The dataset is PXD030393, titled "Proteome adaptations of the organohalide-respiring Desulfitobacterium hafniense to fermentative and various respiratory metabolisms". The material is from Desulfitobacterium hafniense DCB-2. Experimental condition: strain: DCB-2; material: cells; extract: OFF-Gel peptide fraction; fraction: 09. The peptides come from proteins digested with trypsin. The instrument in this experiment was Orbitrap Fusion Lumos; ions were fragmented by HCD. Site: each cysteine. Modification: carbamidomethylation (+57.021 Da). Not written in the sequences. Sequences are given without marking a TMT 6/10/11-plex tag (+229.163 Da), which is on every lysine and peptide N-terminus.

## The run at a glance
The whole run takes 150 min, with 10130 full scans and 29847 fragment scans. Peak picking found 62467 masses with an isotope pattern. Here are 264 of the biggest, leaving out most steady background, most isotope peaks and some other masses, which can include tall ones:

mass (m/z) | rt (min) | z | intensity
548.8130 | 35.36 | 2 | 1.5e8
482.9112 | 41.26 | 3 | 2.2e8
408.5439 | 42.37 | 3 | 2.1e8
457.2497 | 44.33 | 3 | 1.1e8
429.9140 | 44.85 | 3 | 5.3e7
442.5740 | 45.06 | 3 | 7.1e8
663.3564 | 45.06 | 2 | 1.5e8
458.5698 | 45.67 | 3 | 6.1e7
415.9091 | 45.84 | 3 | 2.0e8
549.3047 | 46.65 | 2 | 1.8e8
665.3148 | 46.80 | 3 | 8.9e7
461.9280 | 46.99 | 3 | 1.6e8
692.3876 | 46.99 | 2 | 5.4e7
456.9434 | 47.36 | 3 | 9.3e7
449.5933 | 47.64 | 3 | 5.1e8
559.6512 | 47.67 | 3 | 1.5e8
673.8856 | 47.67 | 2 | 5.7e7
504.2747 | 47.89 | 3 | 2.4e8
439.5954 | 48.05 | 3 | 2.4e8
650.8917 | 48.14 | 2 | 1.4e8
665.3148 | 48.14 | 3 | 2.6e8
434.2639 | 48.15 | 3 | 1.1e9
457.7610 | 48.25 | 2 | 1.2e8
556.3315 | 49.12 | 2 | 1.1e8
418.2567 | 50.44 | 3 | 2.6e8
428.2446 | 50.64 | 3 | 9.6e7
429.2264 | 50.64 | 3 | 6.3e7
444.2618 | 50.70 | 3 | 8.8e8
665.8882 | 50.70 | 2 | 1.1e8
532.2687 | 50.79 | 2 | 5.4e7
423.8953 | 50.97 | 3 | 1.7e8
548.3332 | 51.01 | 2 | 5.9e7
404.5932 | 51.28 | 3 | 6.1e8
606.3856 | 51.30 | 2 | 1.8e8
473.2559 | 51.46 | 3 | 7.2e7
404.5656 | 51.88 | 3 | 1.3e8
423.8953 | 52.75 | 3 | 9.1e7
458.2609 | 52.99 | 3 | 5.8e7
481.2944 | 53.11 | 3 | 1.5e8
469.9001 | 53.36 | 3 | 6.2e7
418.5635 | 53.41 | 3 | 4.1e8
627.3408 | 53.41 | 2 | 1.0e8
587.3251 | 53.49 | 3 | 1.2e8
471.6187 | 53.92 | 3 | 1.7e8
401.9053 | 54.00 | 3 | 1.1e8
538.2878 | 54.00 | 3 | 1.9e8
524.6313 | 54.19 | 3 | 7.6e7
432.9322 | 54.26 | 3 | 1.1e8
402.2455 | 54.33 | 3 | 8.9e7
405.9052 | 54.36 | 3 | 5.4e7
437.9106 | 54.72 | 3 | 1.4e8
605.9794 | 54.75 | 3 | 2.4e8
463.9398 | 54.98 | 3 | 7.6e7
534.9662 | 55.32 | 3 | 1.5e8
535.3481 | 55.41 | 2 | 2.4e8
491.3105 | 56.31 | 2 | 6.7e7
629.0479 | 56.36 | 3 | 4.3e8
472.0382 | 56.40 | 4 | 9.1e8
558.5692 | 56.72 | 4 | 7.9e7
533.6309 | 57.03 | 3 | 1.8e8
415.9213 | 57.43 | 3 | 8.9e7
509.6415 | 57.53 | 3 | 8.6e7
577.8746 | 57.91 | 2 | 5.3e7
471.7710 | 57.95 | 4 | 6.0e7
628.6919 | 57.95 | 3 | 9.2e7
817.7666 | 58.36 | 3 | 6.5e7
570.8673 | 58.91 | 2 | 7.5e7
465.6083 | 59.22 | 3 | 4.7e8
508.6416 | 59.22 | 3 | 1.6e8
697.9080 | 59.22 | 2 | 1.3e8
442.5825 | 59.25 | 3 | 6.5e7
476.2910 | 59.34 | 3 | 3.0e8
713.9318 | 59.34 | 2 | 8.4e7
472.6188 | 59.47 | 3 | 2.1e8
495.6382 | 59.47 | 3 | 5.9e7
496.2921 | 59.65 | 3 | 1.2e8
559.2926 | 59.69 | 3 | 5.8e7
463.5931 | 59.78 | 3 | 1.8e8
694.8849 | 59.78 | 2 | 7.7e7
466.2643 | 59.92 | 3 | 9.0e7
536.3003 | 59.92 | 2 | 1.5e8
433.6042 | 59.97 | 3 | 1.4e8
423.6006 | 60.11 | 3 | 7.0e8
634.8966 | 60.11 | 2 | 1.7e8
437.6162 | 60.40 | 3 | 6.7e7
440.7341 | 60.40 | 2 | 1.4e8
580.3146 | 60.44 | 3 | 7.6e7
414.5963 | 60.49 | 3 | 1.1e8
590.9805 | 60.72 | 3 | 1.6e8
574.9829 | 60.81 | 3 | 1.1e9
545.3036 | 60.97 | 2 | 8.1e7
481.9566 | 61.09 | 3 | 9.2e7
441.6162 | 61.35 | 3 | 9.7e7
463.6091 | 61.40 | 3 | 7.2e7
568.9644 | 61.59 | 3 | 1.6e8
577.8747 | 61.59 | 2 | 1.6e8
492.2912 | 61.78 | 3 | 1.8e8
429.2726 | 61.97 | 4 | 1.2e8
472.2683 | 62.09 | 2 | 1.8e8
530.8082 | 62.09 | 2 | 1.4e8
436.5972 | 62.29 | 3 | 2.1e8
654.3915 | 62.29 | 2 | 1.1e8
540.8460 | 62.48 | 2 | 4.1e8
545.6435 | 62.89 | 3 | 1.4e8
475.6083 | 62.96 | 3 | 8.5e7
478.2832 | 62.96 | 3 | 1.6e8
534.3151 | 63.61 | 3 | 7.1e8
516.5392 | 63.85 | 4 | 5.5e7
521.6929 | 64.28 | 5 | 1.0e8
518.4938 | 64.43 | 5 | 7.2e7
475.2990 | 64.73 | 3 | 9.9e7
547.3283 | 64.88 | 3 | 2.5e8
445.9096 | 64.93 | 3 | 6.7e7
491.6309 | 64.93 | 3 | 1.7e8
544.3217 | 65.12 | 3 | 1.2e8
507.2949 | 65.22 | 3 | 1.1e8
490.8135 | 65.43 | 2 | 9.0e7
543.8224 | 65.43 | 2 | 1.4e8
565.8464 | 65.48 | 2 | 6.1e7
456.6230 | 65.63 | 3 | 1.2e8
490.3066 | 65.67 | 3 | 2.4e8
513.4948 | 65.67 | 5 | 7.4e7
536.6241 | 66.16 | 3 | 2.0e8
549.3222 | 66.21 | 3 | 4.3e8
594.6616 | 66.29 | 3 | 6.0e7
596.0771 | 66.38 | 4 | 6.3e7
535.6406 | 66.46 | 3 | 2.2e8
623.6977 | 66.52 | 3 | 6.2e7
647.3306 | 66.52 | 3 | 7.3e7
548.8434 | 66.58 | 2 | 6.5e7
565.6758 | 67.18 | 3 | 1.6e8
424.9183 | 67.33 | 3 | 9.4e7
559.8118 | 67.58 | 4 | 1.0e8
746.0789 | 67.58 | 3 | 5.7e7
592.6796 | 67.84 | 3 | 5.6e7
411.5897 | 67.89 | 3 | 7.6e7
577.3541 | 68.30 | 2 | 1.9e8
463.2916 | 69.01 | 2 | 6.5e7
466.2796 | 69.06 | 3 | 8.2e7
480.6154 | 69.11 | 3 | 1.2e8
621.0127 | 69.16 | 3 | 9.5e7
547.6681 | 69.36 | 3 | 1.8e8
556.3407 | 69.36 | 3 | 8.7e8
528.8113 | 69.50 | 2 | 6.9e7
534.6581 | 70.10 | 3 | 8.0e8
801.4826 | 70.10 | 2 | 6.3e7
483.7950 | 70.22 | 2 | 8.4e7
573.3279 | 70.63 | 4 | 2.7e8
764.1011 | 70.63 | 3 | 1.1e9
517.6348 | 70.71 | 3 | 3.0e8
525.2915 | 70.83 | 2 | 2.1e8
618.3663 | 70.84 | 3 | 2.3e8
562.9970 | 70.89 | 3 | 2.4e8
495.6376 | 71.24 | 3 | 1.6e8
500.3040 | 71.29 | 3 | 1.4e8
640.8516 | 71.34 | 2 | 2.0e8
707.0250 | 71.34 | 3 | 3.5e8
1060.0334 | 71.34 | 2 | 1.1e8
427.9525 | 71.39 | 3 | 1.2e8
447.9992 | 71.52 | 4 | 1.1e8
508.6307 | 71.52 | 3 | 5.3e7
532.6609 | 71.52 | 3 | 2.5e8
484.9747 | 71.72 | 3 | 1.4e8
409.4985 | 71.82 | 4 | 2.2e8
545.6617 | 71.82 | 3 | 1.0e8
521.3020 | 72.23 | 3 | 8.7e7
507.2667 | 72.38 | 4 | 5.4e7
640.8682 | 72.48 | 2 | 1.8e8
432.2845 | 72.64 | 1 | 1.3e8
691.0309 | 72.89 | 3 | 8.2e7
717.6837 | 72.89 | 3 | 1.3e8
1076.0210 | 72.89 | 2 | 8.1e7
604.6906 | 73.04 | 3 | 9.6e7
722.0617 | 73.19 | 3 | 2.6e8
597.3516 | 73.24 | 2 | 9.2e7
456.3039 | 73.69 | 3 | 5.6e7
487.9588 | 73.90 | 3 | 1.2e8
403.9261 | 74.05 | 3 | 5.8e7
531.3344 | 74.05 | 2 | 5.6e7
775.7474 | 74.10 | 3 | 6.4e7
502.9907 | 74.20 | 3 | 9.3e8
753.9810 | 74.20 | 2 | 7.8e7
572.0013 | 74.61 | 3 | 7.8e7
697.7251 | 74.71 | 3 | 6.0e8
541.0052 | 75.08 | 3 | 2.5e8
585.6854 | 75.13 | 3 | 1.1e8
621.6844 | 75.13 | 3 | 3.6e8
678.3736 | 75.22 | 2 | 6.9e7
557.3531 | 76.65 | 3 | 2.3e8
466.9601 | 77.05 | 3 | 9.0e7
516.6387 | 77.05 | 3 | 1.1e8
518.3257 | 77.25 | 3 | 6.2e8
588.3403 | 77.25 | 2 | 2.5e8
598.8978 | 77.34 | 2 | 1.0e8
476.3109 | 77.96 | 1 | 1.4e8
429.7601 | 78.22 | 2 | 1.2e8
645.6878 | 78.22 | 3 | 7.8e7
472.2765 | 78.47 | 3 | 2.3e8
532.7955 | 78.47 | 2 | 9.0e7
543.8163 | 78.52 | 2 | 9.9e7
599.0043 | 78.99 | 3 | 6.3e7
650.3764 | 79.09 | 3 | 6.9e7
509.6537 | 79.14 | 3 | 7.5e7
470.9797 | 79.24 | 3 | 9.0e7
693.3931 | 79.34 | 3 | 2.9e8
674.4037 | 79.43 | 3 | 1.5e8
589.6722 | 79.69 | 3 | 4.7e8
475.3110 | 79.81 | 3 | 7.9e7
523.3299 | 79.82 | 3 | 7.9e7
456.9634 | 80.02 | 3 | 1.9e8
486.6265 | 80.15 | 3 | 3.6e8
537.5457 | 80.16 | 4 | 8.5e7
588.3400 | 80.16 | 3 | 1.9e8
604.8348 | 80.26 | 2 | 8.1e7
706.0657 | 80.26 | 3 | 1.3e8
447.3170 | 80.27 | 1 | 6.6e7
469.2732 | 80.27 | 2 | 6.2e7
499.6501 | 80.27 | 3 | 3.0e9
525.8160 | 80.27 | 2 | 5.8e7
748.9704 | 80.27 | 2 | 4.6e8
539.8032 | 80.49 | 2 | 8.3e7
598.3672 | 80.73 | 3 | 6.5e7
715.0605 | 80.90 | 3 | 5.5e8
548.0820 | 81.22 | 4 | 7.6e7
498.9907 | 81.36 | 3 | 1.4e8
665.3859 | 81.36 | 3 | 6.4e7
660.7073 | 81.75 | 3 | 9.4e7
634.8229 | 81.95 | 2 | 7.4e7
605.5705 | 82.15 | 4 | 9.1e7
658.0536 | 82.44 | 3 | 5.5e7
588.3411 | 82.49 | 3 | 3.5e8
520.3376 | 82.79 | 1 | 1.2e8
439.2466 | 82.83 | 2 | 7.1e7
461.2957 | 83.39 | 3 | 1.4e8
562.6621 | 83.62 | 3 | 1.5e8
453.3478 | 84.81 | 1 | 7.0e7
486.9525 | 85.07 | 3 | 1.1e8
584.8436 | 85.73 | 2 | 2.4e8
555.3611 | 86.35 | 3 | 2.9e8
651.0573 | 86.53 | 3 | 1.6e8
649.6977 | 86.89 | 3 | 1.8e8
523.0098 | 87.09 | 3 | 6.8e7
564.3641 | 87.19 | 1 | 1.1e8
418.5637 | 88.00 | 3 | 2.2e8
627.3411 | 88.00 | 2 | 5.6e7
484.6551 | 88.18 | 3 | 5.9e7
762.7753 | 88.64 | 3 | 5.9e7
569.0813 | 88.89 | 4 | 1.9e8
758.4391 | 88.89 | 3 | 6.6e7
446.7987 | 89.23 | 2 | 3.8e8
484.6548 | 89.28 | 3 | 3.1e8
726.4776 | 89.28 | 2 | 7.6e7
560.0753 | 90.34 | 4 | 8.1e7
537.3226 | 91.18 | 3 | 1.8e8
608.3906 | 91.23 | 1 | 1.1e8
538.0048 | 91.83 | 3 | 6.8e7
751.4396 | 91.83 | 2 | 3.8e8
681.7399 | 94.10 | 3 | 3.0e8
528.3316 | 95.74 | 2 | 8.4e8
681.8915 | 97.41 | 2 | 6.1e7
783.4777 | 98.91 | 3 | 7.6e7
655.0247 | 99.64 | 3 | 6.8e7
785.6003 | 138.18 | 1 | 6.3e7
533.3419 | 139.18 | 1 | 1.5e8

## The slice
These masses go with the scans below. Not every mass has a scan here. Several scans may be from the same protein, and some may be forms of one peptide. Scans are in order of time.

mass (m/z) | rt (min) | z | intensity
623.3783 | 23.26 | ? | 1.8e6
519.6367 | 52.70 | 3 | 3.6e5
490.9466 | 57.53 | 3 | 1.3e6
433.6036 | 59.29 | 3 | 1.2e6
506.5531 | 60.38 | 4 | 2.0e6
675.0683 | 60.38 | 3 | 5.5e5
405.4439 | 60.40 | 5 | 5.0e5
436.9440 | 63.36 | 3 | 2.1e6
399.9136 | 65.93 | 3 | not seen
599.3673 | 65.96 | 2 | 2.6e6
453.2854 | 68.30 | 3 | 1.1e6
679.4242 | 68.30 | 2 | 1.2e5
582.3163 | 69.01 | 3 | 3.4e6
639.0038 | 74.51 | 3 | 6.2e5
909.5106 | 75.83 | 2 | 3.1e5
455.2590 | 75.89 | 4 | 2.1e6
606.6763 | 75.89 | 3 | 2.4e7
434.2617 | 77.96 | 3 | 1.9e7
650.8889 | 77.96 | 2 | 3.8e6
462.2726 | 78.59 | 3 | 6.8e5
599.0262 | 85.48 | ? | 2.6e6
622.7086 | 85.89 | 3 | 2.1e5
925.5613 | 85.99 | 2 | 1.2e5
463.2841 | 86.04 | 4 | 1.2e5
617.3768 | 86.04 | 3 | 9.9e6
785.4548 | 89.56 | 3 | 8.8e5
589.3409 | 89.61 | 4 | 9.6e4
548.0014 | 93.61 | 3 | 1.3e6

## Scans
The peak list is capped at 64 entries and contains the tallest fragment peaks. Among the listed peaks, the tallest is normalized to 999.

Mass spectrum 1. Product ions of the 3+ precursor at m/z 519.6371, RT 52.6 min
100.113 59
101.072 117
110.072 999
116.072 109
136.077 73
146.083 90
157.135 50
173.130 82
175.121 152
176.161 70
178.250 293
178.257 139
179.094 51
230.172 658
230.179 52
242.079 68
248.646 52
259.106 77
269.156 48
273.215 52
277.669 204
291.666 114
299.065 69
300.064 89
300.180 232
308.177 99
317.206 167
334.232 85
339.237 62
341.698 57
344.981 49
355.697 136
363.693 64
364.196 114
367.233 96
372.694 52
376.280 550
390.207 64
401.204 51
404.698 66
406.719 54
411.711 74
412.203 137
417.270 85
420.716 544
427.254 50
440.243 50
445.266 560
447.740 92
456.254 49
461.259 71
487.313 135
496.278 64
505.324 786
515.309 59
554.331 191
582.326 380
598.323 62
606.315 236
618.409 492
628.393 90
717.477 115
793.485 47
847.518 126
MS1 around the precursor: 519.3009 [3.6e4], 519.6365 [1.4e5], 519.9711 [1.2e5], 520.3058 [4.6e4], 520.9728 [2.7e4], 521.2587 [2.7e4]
Hits: not identified

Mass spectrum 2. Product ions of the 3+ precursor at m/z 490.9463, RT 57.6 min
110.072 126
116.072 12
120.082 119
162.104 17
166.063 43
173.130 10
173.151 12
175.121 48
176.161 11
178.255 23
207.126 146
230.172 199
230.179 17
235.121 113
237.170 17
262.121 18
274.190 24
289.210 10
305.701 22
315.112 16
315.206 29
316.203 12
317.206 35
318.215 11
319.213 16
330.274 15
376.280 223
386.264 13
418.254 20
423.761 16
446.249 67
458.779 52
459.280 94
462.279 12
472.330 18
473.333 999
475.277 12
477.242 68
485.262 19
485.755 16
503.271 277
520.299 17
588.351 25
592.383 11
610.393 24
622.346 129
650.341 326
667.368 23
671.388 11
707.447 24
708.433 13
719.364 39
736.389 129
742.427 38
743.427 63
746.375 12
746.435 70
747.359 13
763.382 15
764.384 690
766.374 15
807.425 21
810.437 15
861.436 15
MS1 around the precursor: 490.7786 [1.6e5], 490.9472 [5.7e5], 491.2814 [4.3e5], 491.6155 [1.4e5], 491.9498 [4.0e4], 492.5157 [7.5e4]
Hits:
1. SEGFNPHPK [0.99]
From: Radical sam protein, putative (Dhaf_4340, B8FUS5)
Labelled peaks:
y2	473.333
b5	764.384
b4	650.341
b3	503.271
y1	376.280
cleaved tag	230.172
internal-PH-CO	207.126
a4	622.346
a5	736.389
imm(H)	110.072
imm(F)	120.082
internal-PH	235.121
b2	446.249
b1	317.206
y3	610.393
y4	707.447
y3^2+	305.701
a2	418.254
internal-FN	262.121
y2^2+	237.170
b6	861.436
b5-NH3	747.359
a3	475.277
b5-H2O	746.375
y3-H2O	592.383
a1	289.210

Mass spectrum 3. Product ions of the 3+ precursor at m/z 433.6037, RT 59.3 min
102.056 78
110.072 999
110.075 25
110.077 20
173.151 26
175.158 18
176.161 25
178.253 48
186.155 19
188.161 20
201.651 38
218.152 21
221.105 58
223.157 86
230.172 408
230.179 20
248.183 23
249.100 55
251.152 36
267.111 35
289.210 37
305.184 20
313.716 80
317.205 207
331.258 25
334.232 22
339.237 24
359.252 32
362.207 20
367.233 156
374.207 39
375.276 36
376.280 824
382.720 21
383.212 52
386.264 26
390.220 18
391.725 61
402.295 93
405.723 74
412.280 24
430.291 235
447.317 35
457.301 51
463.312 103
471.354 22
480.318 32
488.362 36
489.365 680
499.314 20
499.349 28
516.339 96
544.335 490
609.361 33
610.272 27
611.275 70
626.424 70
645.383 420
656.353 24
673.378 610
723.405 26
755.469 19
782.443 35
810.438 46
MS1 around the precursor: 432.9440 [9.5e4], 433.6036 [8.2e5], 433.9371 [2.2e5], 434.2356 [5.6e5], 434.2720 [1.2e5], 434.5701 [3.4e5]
Hits:
1. SINEHIK [0.99]
From: GCN5-related N-acetyltransferase (Dhaf_2092, B8FRZ0)
Labelled peaks:
imm(H)	110.072
y1	376.280
y2	489.365
b4	673.378
b3	544.335
a4	645.383
cleaved tag	230.172
b2	430.291
b1	317.205
a3	516.339
a2	402.295
internal-HI-CO	223.157
y3^2+	313.716
imm(E)	102.056
b5^2+	405.723
y3	626.424
internal-EH-H2O	249.100
b5	810.438
a1	289.210
internal-HI	251.152
a5	782.443
internal-EH	267.111
y1-NH3	359.252
b2-H2O	412.280
b4-NH3	656.353
y2-H2O	471.354
y4	755.469

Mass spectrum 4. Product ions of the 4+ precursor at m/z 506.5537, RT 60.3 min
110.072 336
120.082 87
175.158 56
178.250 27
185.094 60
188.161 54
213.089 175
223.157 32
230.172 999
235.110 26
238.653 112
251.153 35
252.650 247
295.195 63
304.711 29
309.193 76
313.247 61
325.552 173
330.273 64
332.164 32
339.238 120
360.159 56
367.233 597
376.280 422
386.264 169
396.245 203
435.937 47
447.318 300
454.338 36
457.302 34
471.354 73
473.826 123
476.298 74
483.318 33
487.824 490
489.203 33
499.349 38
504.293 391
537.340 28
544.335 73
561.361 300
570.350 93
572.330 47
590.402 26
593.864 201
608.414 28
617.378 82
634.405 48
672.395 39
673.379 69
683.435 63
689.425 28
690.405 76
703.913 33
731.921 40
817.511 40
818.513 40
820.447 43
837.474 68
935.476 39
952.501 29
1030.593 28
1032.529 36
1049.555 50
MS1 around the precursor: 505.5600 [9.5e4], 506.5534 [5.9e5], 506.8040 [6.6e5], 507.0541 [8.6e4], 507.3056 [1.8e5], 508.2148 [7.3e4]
Hits:
1. HHLKPDFENAK [0.99]
From: Molybdopterin oxidoreductase (Dhaf_1197, B8G140)
Labelled peaks:
cleaved tag	230.172
b1	367.233
b4^2+	487.824
y1	376.280
b2	504.293
imm(H)	110.072
y2	447.318
y3	561.361
b2^2+	252.650
b6^3+	396.245
b6^2+	593.864
internal-PD	213.089
b4^3+	325.552
a1	339.238
internal-KPD	570.350
imm(F)	120.082
b3	617.378
y4	690.405
b3^2+	309.193
a2	476.298
y3-NH3	544.335
internal-LK	471.354
y4-NH3	673.379
y5	837.474
internal-LKPD	683.435
internal-PD-CO	185.094
internal-PDF	360.159
y7	1049.555
y5-NH3	820.447
b8^2+	731.921
y6-NH3	935.476
y4-H2O	672.395
y7-NH3	1032.529
internal-HL	251.153
internal-PDFE	489.203
y8^2+	703.913
internal-HL-CO	223.157
y6	952.501
internal-HLK	608.414

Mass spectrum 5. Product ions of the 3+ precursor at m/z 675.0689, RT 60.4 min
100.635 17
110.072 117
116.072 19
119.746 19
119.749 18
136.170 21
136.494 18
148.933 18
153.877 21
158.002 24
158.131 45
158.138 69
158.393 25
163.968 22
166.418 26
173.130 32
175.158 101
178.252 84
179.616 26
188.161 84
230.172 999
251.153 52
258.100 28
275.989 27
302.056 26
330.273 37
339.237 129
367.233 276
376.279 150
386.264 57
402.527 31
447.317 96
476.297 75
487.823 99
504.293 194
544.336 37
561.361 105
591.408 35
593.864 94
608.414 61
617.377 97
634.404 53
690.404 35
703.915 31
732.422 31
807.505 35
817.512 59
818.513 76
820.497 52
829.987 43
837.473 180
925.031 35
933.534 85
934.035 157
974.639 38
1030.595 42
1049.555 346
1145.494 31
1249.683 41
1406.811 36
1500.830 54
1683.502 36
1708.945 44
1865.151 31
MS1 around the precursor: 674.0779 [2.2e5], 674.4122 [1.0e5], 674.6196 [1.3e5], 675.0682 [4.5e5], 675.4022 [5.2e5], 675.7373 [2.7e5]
The same neutral mass as scan 4, at another charge and at about the same time. The peaks in common include that scan's b6^2+, y1, y2, y3, y4, y5, y7 and y8^2+.
Hits:
1. HHLKPDFENAK [0.99]
From: Molybdopterin oxidoreductase (Dhaf_1197, B8G140)
Labelled peaks:
cleaved tag	230.172
y7	1049.555
b1	367.233
b2	504.293
y5	837.473
y1	376.279
a1	339.237
imm(H)	110.072
y3	561.361
b4^2+	487.823
b3	617.377
y2	447.317
b6^2+	593.864
a2	476.297
internal-HLK	608.414
internal-HL	251.153
b4	974.639
y3-NH3	544.336
y8	1406.811
y4	690.404
y8^2+	703.915

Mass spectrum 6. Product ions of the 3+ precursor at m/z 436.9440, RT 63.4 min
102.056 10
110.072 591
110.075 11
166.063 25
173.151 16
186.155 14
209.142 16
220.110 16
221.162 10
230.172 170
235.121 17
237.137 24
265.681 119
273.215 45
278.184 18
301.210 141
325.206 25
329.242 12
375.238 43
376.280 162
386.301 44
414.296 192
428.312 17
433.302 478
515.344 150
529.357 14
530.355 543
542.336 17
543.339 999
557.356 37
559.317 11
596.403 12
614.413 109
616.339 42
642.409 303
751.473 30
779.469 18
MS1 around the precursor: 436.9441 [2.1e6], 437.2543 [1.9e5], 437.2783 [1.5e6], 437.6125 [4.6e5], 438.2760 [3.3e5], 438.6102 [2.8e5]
Hits:
1. ALEVHPGK [0.99]
From: P-type Ca(2+) transporter (Dhaf_3915, B8FSE2)
Labelled peaks:
b3	543.339
imm(H)	110.072
y3	530.355
y2	433.302
b4	642.409
b2	414.296
cleaved tag	230.172
y1	376.280
a3	515.344
b1	301.210
y3^2+	265.681
a4	614.413
a1	273.215
a2	386.301
a5	751.473
internal-VH	237.137
b5	779.469
internal-HP	235.121
internal-VH-CO	209.142
imm(E)	102.056

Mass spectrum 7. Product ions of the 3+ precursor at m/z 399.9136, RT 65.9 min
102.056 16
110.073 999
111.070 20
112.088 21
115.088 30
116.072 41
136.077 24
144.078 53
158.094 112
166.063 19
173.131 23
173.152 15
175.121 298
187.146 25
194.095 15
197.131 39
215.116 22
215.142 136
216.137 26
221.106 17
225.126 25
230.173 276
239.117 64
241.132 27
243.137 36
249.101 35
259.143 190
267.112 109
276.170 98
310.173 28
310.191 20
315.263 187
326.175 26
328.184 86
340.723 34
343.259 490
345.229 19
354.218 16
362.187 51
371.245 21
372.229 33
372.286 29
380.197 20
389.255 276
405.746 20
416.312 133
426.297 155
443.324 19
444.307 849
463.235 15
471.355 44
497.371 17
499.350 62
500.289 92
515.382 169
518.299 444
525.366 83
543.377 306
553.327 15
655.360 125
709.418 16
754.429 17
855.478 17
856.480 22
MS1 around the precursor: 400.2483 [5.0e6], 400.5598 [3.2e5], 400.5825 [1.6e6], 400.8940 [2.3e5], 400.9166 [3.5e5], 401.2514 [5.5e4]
Hits:
1. LTVHELTR [0.99]
From: UPF0758 protein Dhaf_4352 (Dhaf_4352, B8FVF5)
Labelled peaks:
imm(H)	110.073
b2	444.307
b1	343.259
y4	518.299
b3	543.377
y1	175.121
y3	389.255
cleaved tag	230.173
y2-NH3	259.143
a1	315.263
a3	515.382
b2-H2O	426.297
internal-LT	215.142
a2	416.312
y5	655.360
y1-NH3	158.094
internal-HE	267.112
y2	276.170
y4-H2O	500.289
y5^2+	328.184
b3-H2O	525.366
internal-HE-CO	239.117
internal-HEL-H2O	362.187
internal-LT-H2O	197.131
internal-EL	243.137
internal-HE-H2O	249.101
b4^2+	340.723
y3-NH3	372.229
internal-LT-CO	187.146
internal-EL-H2O	225.126
imm(R-NH3)	112.088
y3-H2O	371.245
internal-HEL	380.197
y7	855.478
y6	754.429
imm(E)	102.056

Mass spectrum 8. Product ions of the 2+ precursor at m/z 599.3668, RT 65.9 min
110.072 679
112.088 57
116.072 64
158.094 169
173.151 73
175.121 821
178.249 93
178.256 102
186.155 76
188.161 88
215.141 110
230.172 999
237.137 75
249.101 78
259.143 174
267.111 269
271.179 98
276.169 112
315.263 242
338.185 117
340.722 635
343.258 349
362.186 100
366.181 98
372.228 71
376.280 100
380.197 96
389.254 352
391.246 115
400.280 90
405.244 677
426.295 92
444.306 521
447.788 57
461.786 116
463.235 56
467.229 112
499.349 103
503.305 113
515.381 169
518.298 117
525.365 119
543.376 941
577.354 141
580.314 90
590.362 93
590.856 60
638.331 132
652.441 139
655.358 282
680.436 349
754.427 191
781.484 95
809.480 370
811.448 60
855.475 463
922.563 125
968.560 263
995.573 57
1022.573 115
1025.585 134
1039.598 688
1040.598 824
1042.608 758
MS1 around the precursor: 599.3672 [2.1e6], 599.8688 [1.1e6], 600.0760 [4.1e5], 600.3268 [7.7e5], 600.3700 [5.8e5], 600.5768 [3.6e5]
Same neutral mass as scan 7, in a different charge state and at about the same time. Shared peaks include scan 7's b4^2+, y1, y2, y3, y4, y5, y6 and y7.
Hits:
1. LTVHELTR [0.99]
From: UPF0758 protein Dhaf_4352 (Dhaf_4352, B8FVF5)
Labelled peaks:
cleaved tag	230.172
b3	543.376
y1	175.121
imm(H)	110.072
b5^2+	405.244
b4^2+	340.722
b2	444.306
y7	855.475
b5	809.480
y3	389.254
b1	343.258
b4	680.436
y5	655.358
internal-HE	267.111
a1	315.263
y6	754.427
y2-NH3	259.143
a3	515.381
y1-NH3	158.094
a4	652.441
y5-NH3	638.331
b6	922.563
b3-H2O	525.365
y4	518.298
internal-TVH	338.185
b6^2+	461.786
b7-H2O^2+	503.305
y2	276.169
internal-TVHE	467.229
internal-LT	215.141
internal-HEL-H2O	362.186
internal-VHE	366.181
internal-HEL	380.197
a5	781.484
precursor-H2O^2+	590.362
b2-H2O	426.295
internal-HE-H2O	249.101
internal-VH	237.137
y3-NH3	372.228
precursor-NH3^2+	590.856
imm(R-NH3)	112.088

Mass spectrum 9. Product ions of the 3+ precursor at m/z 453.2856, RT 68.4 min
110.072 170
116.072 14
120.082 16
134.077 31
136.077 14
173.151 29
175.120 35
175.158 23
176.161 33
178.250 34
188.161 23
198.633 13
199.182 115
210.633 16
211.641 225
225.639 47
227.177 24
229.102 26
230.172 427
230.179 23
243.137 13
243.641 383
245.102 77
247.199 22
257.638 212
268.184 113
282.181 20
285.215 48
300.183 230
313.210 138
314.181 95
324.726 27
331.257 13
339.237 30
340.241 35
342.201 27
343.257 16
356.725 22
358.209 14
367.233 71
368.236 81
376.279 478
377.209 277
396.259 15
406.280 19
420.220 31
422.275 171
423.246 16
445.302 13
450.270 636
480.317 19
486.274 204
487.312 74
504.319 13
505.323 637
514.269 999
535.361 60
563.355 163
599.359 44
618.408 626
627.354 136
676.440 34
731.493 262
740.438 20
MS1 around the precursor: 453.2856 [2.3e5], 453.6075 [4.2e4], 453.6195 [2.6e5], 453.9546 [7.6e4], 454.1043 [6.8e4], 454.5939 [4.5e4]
Hits:
1. M(+15.99)HIIIEK [0.99]
From: GCN5-related N-acetyltransferase (Dhaf_2092, B8FRZ0)
Labelled peaks:
b2	514.269
y2	505.323
b2-CH4SO	450.270
y3	618.408
y1	376.279
cleaved tag	230.172
b1	377.209
y4	731.493
b2^2+	257.638
a2	486.274
imm(H)	110.072
b3-CH4SO	563.355
b3	627.354
internal-II-CO	199.182
b3^2+	314.181
y2-H2O	487.312
a3	599.359
b4-CH4SO	676.440
internal-II	227.177
b4	740.438
internal-IE	243.137

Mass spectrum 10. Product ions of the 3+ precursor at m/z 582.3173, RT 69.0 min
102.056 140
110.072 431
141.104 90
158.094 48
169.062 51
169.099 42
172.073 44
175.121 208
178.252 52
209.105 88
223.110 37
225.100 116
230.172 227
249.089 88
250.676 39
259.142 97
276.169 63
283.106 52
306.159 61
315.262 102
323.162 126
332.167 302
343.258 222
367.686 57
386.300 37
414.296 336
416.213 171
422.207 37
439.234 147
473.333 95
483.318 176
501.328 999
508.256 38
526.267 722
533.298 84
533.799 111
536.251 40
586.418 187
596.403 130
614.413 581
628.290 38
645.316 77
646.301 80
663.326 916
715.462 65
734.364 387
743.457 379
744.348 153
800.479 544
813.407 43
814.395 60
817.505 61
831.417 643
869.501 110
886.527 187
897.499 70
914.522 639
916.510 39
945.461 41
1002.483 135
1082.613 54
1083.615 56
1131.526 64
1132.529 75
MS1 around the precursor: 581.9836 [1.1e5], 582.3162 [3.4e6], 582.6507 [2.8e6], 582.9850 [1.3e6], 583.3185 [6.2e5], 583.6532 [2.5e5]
Hits:
1. LASIEGNPAHSYTR [0.99]
From: Nitrate reductase (Dhaf_0550, B8FUX1)
Labelled peaks:
b3	501.328
y5	663.326
y4	526.267
y7	831.417
b7	914.522
b4	614.413
b6	800.479
imm(H)	110.072
y6	734.364
b5	743.457
b2	414.296
y5^2+	332.167
cleaved tag	230.172
b1	343.258
y1	175.121
a7	886.527
a4	586.418
b3-H2O	483.318
y7^2+	416.213
y3	439.234
imm(E)	102.056
y9	1002.483
b4-H2O	596.403
y5-H2O^2+	323.162
internal-HS	225.100
a1	315.262
y2-NH3	259.142
a3	473.333
internal-PA-CO	141.104
internal-AH	209.105
y5-NH3	646.301
y5-H2O	645.316
y10 isotope	1132.529
b7-NH3	897.499
a5	715.462
y10	1131.526
y2	276.169
internal-PAH	306.159
y7-NH3	814.395
y6^2+	367.686
b9 isotope	1083.615
b9	1082.613
y1-NH3	158.094
internal-GN	172.073
y7-H2O	813.407
internal-PA	169.099
y8	945.461
y4-H2O	508.256
y3-NH3	422.207
a2	386.300

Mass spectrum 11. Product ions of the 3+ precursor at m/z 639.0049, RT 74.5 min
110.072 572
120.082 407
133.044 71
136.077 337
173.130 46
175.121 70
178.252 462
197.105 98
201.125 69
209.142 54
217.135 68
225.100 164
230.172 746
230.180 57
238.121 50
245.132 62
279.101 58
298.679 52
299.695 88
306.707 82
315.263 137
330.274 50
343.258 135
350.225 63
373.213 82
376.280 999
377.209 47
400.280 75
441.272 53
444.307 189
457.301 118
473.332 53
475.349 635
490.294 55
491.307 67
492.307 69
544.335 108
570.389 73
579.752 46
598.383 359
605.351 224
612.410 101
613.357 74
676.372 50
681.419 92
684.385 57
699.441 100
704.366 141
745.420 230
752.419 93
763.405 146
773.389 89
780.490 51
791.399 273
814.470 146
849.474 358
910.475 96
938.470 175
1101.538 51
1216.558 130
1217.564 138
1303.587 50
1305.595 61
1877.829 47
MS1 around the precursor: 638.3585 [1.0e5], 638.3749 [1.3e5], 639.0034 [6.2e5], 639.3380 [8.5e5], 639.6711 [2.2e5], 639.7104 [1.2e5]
Hits:
1. IGGSCSFYDSHVK [0.99]
From: Molybdopterin oxidoreductase (Dhaf_1197, B8G140)
Labelled peaks:
y1	376.280
cleaved tag	230.172
y2	475.349
imm(H)	110.072
imm(F)	120.082
imm(Y)	136.077
b6	791.399
b7	938.470
internal-SH	225.100
y5	814.470
a6	763.405
b5	704.366
b9 isotope	1217.564
a1	315.263
b1	343.258
b9	1216.558
b3	457.301
b4	544.335
y3	612.410
y4	699.441
internal-SH-CO	197.105
a7	910.475
b6-H2O	773.389
y3^2+	306.707
b2	400.280
imm(C(cam))	133.044
y4^2+	350.225
internal-YD	279.101
b8	1101.538
b10	1303.587
a5	676.372

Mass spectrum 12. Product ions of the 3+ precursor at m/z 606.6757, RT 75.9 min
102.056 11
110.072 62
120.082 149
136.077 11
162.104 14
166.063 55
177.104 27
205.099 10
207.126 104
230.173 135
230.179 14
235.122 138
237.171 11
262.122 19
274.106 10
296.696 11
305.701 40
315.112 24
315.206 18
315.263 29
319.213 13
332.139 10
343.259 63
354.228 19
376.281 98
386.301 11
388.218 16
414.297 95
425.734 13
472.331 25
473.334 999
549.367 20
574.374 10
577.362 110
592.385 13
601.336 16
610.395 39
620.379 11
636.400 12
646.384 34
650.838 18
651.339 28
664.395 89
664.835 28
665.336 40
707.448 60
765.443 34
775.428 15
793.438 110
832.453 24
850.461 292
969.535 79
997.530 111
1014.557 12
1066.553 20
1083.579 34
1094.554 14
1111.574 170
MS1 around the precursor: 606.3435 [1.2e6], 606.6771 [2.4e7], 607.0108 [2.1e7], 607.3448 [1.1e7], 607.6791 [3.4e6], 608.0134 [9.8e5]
Against scan 2, the neutral mass is about 347.19 Da heavier. Shared peaks include that scan's y1, y2, y2^2+, y3, y3^2+ and y4. Moved by the same mass: scan 2's b1 to 664.395 (b4 here), b2 to 793.438 (b5 here), b3 to 850.461 (b6 here), b4 to 997.530 (b7 here), b5 to 1111.574 (b8 here).
Hits:
1. LAYSEGFNPHPK [0.99]
From: Radical sam protein, putative (Dhaf_4340, B8FUS5)
Labelled peaks:
y2	473.334
b6	850.461
b8	1111.574
imm(F)	120.082
internal-PH	235.122
cleaved tag	230.173
b7	997.530
b3	577.362
b5	793.438
internal-PH-CO	207.126
y1	376.281
b2	414.297
b4	664.395
a7	969.535
b1	343.259
imm(H)	110.072
y4	707.448
b10-NH3^2+ isotope	665.336
y3^2+	305.701
y3	610.395
a8	1083.579
b4-H2O	646.384
a5	765.443
a1	315.263
b10-NH3^2+	664.835
internal-GF-CO	177.104
b6-H2O	832.453
a3	549.367
internal-FN	262.122
y4^2+	354.228
b5-H2O	775.428
b8-NH3	1094.554
y3-H2O	592.385
a4	636.400
imm(Y)	136.077
y2^2+	237.171
imm(E)	102.056
a2	386.301
internal-SEG	274.106
internal-GF	205.099

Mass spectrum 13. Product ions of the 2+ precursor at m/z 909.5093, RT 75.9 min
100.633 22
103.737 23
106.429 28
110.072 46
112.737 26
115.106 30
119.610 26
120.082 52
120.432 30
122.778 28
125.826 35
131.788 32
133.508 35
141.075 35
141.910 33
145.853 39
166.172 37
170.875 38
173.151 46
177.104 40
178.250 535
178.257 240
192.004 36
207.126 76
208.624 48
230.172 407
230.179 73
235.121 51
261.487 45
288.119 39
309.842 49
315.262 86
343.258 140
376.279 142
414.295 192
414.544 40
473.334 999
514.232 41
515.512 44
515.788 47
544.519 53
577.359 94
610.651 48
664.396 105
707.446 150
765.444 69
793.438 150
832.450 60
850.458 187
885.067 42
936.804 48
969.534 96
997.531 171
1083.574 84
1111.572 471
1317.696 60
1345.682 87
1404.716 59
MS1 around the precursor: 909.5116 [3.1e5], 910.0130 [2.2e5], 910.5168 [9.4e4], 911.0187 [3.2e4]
The same neutral mass as scan 12, at another charge and at about the same time. Shared peaks include that scan's b4, b5, b6, b7, b8, y1, y2 and y4.
Hits:
1. LAYSEGFNPHPK [0.99]
From: Radical sam protein, putative (Dhaf_4340, B8FUS5)
Labelled peaks:
y2	473.334
b8	1111.572
cleaved tag	230.172
b2	414.295
b6	850.458
b7	997.531
b5	793.438
y4	707.446
y1	376.279
b1	343.258
b4	664.396
a7	969.534
b3	577.359
b10	1345.682
a1	315.262
a8	1083.574
internal-PH-CO	207.126
a5	765.444
a10	1317.696
b6-H2O	832.450
y10	1404.716
imm(F)	120.082
internal-PH	235.121
imm(H)	110.072

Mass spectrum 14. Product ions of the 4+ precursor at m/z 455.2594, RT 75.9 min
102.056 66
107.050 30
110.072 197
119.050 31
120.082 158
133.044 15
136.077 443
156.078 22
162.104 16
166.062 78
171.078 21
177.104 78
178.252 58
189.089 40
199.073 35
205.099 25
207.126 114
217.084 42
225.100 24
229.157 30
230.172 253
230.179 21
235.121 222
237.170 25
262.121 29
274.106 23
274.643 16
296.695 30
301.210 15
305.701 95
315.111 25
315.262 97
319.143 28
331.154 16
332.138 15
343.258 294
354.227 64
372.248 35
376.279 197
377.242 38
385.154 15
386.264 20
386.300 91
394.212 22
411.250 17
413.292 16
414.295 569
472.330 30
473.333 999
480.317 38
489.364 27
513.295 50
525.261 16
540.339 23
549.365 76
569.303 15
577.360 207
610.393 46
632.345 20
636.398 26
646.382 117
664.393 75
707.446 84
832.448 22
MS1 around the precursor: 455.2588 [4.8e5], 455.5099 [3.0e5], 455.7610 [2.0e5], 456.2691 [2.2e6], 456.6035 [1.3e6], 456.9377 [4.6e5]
The same neutral mass as scan 12, in a different charge state and at about the same time. Shared peaks include scan 12's b4, y1, y2, y2^2+, y3, y3^2+, y4 and y4^2+.
Hits:
1. LAYSEGFNPHPK [0.99]
From: Radical sam protein, putative (Dhaf_4340, B8FUS5)
Labelled peaks:
y2	473.333
b2	414.295
imm(Y)	136.077
b1	343.258
cleaved tag	230.172
internal-PH	235.121
b3	577.360
y1	376.279
imm(H)	110.072
imm(F)	120.082
b4-H2O	646.382
internal-PH-CO	207.126
a1	315.262
y3^2+	305.701
a2	386.300
y4	707.446
internal-GF-CO	177.104
a3	549.365
b4	664.393
imm(E)	102.056
y4^2+	354.227
y7^2+	513.295
y3	610.393
internal-SE	217.084
internal-SE-CO	189.089
internal-SE-H2O	199.073
internal-FN	262.121
internal-GFN	319.143
a4	636.398
internal-GF	205.099
y2^2+	237.170
internal-SEG	274.106
b6-H2O	832.448
y5^2+	411.250
y8-NH3^2+	569.303

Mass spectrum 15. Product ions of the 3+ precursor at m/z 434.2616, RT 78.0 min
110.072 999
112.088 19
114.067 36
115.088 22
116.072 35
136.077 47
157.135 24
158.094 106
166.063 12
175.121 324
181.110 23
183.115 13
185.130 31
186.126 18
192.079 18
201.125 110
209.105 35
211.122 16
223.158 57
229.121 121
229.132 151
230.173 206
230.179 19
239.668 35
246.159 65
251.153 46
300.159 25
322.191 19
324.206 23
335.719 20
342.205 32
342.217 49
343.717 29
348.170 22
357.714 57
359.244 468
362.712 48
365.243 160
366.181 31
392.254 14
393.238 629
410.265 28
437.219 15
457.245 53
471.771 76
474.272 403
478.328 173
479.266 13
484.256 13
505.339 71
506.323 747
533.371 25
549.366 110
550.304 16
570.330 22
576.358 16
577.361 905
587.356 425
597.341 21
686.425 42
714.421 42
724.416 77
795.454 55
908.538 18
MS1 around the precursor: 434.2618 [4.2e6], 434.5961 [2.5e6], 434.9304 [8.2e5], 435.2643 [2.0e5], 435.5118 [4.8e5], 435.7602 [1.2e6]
Hits:
1. YIAHLDLAR [0.99]
From: Radical sam protein, putative (Dhaf_4340, B8FUS5)
Labelled peaks:
imm(H)	110.072
b3	577.361
b2	506.323
b1	393.238
y3	359.244
y5	587.356
y4	474.272
y1	175.121
cleaved tag	230.173
a2	478.328
a1	365.243
y2-NH3	229.132
internal-LD	229.121
internal-LD-CO	201.125
a3	549.366
y1-NH3	158.094
y6	724.416
b6^2+	471.771
y2	246.159
internal-HL-CO	223.158
b4^2+	357.714
y7	795.454
y4-NH3	457.245
y3-NH3	342.217
y6^2+	362.712
imm(Y)	136.077
internal-HL	251.153
b4	714.421
a4	686.425
internal-AH	209.105
internal-LDL	342.205
internal-IA	185.130
internal-HLD	366.181
internal-DLA	300.159
internal-IA-CO	157.135
internal-AH-CO	181.110
y5-NH3	570.330
internal-IAH	322.191
imm(R-NH3)	112.088
y8	908.538
internal-AHLD	437.219
internal-HLDL	479.266

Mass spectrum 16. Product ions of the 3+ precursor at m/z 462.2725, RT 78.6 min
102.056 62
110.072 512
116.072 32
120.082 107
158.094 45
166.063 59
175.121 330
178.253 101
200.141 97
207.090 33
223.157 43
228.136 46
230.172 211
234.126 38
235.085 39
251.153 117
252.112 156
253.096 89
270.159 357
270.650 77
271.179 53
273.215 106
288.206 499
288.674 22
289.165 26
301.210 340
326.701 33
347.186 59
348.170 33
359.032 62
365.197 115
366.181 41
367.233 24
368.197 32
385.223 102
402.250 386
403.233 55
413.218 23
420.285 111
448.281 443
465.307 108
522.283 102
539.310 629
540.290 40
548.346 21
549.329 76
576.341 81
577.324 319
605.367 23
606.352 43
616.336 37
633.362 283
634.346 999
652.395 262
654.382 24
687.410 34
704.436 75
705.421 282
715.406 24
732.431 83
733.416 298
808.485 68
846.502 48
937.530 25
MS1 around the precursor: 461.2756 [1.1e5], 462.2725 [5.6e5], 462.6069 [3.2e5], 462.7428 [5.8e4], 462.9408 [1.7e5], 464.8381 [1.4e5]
Hits:
1. AFQ(+0.98)GVIHNIR [0.99]
From: Methyl-accepting chemotaxis sensory transducer (Dhaf_0283, B8G0T2)
Labelled peaks:
b4	634.346
y4	539.310
imm(H)	110.072
y2	288.206
b2	448.281
y3	402.250
y4^2+	270.159
b1	301.210
y1	175.121
b3	577.324
b5	733.416
a5	705.421
y5	652.395
cleaved tag	230.172
internal-HN	252.112
internal-IH	251.153
internal-IHN	365.197
a2	420.285
imm(F)	120.082
a1	273.215
y4-NH3	522.283
y3-NH3	385.223
internal-NI-CO	200.141
a3	549.329
y7	808.485
y2-NH3	271.179
b6	846.502
internal-NI	228.136
y1-NH3	158.094
a4	606.352
internal-IH-CO	223.157
b4-H2O	616.336
y5^2+	326.701
y8	937.530
b5-H2O	715.406

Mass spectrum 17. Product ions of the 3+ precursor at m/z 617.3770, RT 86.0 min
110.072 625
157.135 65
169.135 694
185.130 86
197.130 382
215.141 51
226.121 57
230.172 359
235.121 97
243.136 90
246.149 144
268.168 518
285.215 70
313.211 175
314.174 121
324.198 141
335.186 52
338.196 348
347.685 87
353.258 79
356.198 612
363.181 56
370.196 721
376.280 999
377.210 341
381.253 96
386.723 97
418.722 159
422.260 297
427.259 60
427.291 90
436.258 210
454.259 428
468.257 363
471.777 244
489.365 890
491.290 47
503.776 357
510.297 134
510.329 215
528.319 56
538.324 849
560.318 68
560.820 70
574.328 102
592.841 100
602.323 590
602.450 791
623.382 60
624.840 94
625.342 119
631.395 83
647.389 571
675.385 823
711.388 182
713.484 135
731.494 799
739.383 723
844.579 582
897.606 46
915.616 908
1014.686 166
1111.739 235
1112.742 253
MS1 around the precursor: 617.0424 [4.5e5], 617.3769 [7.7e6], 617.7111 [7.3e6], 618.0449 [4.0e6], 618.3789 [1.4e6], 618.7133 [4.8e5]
Hits:
1. M(+15.99)PQHPVALELIK [0.99]
From: Threonylcarbamoyl-AMP synthase (Dhaf_4831, B8FZ74)
Labelled peaks:
y1	376.280
y6	915.616
y2	489.365
b3-CH4SO	538.324
b4-CH4SO	675.385
y4	731.494
y3	602.450
b4	739.383
b4^2+	370.196
internal-PV-CO	169.135
imm(H)	110.072
b3	602.323
y5	844.579
internal-PVA	268.168
internal-PV	197.130
b6^2+	468.257
cleaved tag	230.172
b7^2+	503.776
b1	377.210
y8 isotope	1112.742
y8	1111.739
a4	711.388
y7	1014.686
b5^2+	418.722
y4-H2O	713.484
internal-PVALE	510.297
internal-ALE	314.174
b9^2+ isotope	625.342
a3	574.328
internal-HP	235.121
internal-PVAL	381.253
b9^2+	624.840
internal-LE	243.136
internal-AL	185.130
b8^2+ isotope	560.820
b8^2+	560.318
internal-AL-CO	157.135
internal-ALEL	427.259
internal-PVALEL	623.382
internal-PQ	226.121
internal-PQH	363.181
internal-LE-CO	215.141
y6-H2O	897.606

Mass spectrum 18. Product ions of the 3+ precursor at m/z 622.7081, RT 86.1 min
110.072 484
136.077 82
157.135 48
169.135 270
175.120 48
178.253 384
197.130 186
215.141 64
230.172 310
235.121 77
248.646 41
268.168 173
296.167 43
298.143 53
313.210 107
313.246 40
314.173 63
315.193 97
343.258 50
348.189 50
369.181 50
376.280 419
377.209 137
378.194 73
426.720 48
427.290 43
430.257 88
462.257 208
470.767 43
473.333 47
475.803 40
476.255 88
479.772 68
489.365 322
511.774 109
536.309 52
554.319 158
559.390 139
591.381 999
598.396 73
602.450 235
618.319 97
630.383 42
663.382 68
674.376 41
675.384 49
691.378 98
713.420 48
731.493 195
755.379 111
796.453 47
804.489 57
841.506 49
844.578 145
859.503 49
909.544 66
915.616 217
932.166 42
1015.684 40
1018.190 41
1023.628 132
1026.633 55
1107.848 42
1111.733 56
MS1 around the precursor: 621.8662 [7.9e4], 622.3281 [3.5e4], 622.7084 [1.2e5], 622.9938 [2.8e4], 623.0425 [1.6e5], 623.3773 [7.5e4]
Relative to scan 17, this peptide measures about 15.99 Da heavier. The peaks in common include that scan's b1, y1, y2, y3, y4, y5, y6 and y8. Shifted by that mass, divided by the ion's charge: that scan's b3 to 618.319, b4 to 755.379, b4^2+ to 378.194, b5^2+ to 426.720, b6^2+ to 476.255.
Hits:
1. M(+15.99)P(+15.99)QHPVALELIK [0.70]
From: Threonylcarbamoyl-AMP synthase (Dhaf_4831, B8FZ74), if the peptide is right
Labelled peaks:
imm(H)	110.072
y1	376.280
y2	489.365
cleaved tag	230.172
y3	602.450
y6	915.616
y4	731.493
internal-PVA	268.168
b3-CH4SO	554.319
y5	844.578
b1	377.209
b4	755.379
b7^2+	511.774
b4-CH4SO	691.378
b3	618.319
b6^2+	476.255
b4^2+	378.194
internal-ALE	314.173
y8	1111.733
b5^2+	426.720

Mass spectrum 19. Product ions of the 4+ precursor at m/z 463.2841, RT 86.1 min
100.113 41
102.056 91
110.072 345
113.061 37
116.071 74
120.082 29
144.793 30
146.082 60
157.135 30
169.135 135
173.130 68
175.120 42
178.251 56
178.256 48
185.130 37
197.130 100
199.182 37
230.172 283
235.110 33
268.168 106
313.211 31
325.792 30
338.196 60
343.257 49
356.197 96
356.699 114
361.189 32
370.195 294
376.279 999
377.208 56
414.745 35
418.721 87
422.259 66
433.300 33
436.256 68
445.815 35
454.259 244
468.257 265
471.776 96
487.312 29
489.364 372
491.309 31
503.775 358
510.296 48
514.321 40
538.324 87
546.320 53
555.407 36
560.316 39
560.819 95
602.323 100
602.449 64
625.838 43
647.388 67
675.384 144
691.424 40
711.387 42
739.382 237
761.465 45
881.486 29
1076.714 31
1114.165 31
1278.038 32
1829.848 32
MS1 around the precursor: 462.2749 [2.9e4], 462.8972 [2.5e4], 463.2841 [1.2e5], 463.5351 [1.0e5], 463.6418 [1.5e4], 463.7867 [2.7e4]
The same neutral mass as scan 17, at another charge and at about the same time. Recurring here: that scan's b4^2+, b5^2+, b6^2+, b7^2+, b8^2+, y1, y2 and y3.
Hits:
1. M(+15.99)PQHPVALELIK [0.99]
From: Threonylcarbamoyl-AMP synthase (Dhaf_4831, B8FZ74)
Labelled peaks:
y1	376.279
y2	489.364
b7^2+	503.775
imm(H)	110.072
b4^2+	370.195
cleaved tag	230.172
b6^2+	468.257
b4	739.382
b4-CH4SO	675.384
internal-PV-CO	169.135
internal-PVA	268.168
internal-PV	197.130
b3	602.323
imm(E)	102.056
b5^2+	418.721
b3-CH4SO	538.324
y3	602.449
b1	377.208
internal-PVALE	510.296
a4	711.387
b8^2+	560.316
internal-AL	185.130
b4-H2O^2+	361.189
internal-AL-CO	157.135

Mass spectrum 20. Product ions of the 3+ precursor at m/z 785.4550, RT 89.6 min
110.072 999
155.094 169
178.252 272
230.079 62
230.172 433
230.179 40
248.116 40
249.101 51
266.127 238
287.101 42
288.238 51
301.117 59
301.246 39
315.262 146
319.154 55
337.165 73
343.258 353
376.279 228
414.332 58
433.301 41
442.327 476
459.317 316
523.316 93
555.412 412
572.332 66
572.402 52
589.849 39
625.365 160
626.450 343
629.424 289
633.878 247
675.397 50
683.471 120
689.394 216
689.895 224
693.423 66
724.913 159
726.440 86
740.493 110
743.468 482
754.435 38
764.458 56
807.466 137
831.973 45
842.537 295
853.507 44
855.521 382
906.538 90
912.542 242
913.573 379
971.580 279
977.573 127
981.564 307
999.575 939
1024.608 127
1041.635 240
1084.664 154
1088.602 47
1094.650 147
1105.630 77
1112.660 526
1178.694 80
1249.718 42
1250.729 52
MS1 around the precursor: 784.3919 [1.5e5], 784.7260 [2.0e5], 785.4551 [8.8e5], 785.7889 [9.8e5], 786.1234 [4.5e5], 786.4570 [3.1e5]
Hits:
1. LVIAGGDGSIHQAVNGLM(+15.99)K [0.99]
From: Diacylglycerol kinase catalytic region (Dhaf_2392, B8FTI7)
Labelled peaks:
imm(H)	110.072
b9	999.575
b10	1112.660
y5-CH4SO	743.468
b2	442.327
cleaved tag	230.172
b3	555.412
b7	855.521
y7-CH4SO	913.573
b1	343.258
b4	626.450
y2-CH4SO	459.317
b9-H2O	981.564
y6-CH4SO	842.537
y4-CH4SO	629.424
a9	971.580
b8	912.542
y8-CH4SO	1041.635
internal-HQ	266.127
y1	376.279
b12^2+ isotope	689.895
b12^2+	689.394
b11^2+	625.365
b13^2+	724.913
a10	1084.664
b10-H2O	1094.650
a1	315.262
y5	807.466
y7	977.573
b5	683.471
b6	740.493
y2	523.316
y6	906.538
y9-CH4SO	1178.694
y8	1105.630
internal-HQA	337.165
y4	693.423
internal-GGD	230.079
internal-AGGD	301.117
a2	414.332
y3-CH4SO	572.402
b11 isotope	1250.729
y8-NH3	1088.602
internal-GGDG	287.101
b11	1249.718

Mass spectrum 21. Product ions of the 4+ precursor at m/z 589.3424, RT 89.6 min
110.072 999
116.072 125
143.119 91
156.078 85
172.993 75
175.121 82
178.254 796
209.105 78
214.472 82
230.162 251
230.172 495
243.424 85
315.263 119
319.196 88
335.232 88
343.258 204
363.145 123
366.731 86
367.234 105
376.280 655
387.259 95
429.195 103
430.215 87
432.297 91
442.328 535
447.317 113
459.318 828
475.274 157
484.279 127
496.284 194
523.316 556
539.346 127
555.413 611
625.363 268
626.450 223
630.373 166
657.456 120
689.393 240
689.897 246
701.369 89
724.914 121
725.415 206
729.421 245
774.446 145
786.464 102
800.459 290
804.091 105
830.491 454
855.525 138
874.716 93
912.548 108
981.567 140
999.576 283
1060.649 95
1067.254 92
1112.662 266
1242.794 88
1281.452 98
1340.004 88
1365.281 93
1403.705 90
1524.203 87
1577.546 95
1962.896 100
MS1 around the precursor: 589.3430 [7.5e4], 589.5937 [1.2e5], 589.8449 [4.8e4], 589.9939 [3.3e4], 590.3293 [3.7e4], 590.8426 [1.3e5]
Same neutral mass as scan 20, at another charge and at about the same time. Shared peaks include scan 20's b8, b9, b10, b11^2+, b12^2+, b13^2+, y1 and y2.
Hits:
1. LVIAGGDGSIHQAVNGLM(+15.99)K [0.99]
From: Diacylglycerol kinase catalytic region (Dhaf_2392, B8FTI7)
Labelled peaks:
imm(H)	110.072
y2-CH4SO	459.318
y1	376.280
b3	555.413
y2	523.316
b2	442.328
cleaved tag	230.172
b9	999.576
b11^2+	625.363
b10	1112.662
b12^2+ isotope	689.897
b12^2+	689.393
b4	626.450
b13^2+ isotope	725.415
b1	343.258
b14^2+	774.446
b9-H2O	981.567
b7	855.525
b13^2+	724.914
a1	315.263
b8	912.548

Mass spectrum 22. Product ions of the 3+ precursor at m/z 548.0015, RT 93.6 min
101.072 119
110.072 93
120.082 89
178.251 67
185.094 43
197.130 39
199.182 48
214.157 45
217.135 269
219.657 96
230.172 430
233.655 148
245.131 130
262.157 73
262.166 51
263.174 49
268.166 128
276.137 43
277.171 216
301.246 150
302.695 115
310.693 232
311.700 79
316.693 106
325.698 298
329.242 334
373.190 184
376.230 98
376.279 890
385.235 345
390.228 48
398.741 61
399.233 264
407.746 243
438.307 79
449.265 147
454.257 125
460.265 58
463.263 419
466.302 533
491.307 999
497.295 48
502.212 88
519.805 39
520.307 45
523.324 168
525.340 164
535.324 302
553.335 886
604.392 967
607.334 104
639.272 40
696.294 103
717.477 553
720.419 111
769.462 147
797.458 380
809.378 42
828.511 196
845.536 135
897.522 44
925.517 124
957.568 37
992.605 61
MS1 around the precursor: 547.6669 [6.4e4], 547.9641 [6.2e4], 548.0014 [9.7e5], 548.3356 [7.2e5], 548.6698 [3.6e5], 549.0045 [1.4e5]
Hits:
1. VHSPFQLLDK [0.99]
From: Flavin reductase like domain-containing protein (Dhaf_2545, B8FV63)
Labelled peaks:
y2	491.307
y3	604.392
y1	376.279
b3	553.335
y4	717.477
b2	466.302
cleaved tag	230.172
b6^2+	463.263
b5	797.458
b1	329.242
b3-H2O	535.324
b4^2+	325.698
internal-PF-CO	217.135
b5^2+	399.233
b3^2+	277.171
y5-NH3	828.511
internal-PFQ	373.190
a3	525.340
a1	301.246
b2^2+	233.655
a5	769.462
y5	845.536
internal-PF	245.131
b3-H2O^2+	268.166
b6-H2O^2+	454.257
b6	925.517
imm(Q)	101.072
b4-H2O^2+	316.693
imm(H)	110.072
imm(F)	120.082
a2	438.307
y6	992.605
b5-H2O^2+	390.228
b7^2+ isotope	520.307
a6	897.522
internal-FQ	276.137
internal-SP	185.094
b7^2+	519.805

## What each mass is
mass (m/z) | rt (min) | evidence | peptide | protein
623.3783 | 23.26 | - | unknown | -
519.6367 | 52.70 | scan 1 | unknown | -
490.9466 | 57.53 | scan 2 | SEGFNPHPK | Radical sam protein, putative (B8FUS5)
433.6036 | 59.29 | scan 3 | SINEHIK | GCN5-related N-acetyltransferase (B8FRZ0)
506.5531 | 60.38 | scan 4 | HHLKPDFENAK | Molybdopterin oxidoreductase (B8G140)
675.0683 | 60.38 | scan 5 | HHLKPDFENAK | Molybdopterin oxidoreductase (B8G140)
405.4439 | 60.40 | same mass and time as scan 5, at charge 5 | HHLKPDFENAK | Molybdopterin oxidoreductase (B8G140)
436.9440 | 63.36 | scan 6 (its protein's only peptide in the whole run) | ALEVHPGK | P-type Ca(2+) transporter (B8FSE2) (rests on one peptide)
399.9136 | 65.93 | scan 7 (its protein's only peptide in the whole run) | LTVHELTR | Dhaf_4352 (rests on one peptide)
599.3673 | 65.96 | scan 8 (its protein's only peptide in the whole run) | LTVHELTR | Dhaf_4352 (rests on one peptide)
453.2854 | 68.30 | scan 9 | M(+15.99)HIIIEK | GCN5-related N-acetyltransferase (B8FRZ0)
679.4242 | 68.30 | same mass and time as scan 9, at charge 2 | M(+15.99)HIIIEK | GCN5-related N-acetyltransferase (B8FRZ0)
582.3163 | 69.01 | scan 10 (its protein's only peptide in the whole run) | LASIEGNPAHSYTR | Nitrate reductase (B8FUX1) (rests on one peptide)
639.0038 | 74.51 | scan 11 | IGGSCSFYDSHVK | Molybdopterin oxidoreductase (B8G140)
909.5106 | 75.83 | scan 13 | LAYSEGFNPHPK | Radical sam protein, putative (B8FUS5)
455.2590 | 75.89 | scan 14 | LAYSEGFNPHPK | Radical sam protein, putative (B8FUS5)
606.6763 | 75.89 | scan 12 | LAYSEGFNPHPK | Radical sam protein, putative (B8FUS5)
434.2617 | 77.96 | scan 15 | YIAHLDLAR | Radical sam protein, putative (B8FUS5)
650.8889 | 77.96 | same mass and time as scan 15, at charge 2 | YIAHLDLAR | Radical sam protein, putative (B8FUS5)
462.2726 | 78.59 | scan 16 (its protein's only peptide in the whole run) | AFQ(+0.98)GVIHNIR | Methyl-accepting chemotaxis sensory transducer (B8G0T2) (rests on one peptide)
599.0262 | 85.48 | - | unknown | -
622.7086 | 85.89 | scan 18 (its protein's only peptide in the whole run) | M(+15.99)P(+15.99)QHPVALELIK (uncertain) | Threonylcarbamoyl-AMP synthase (B8FZ74), if the peptide is right (rests on one peptide)
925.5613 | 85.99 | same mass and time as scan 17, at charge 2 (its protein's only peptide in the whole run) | M(+15.99)PQHPVALELIK | Threonylcarbamoyl-AMP synthase (B8FZ74) (rests on one peptide)
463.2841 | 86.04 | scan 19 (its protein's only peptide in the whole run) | M(+15.99)PQHPVALELIK | Threonylcarbamoyl-AMP synthase (B8FZ74) (rests on one peptide)
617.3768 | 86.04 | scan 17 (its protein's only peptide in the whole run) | M(+15.99)PQHPVALELIK | Threonylcarbamoyl-AMP synthase (B8FZ74) (rests on one peptide)
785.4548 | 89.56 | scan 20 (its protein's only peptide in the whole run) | LVIAGGDGSIHQAVNGLM(+15.99)K | Diacylglycerol kinase catalytic region (B8FTI7) (rests on one peptide)
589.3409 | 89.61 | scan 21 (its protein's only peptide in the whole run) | LVIAGGDGSIHQAVNGLM(+15.99)K | Diacylglycerol kinase catalytic region (B8FTI7) (rests on one peptide)
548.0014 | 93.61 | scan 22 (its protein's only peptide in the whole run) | VHSPFQLLDK | Flavin reductase like domain-containing protein (B8FV63) (rests on one peptide)

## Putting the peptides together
- Scans 2, 12, 13, 14 and 15: 3 peptides of Radical sam protein, putative (Dhaf_4340, B8FUS5). These scans cover residues 18-26 and 39-50 of its 237 residues.
- Scans 3 and 9: 2 peptides of GCN5-related N-acetyltransferase (Dhaf_2092, B8FRZ0). These scans cover residues 1-7 and 122-128 of its 175 residues.
- Scans 4, 5 and 11: 2 peptides of Molybdopterin oxidoreductase (Dhaf_1197, B8G140). These scans cover residues 244-254 and 918-930 of its 934 residues.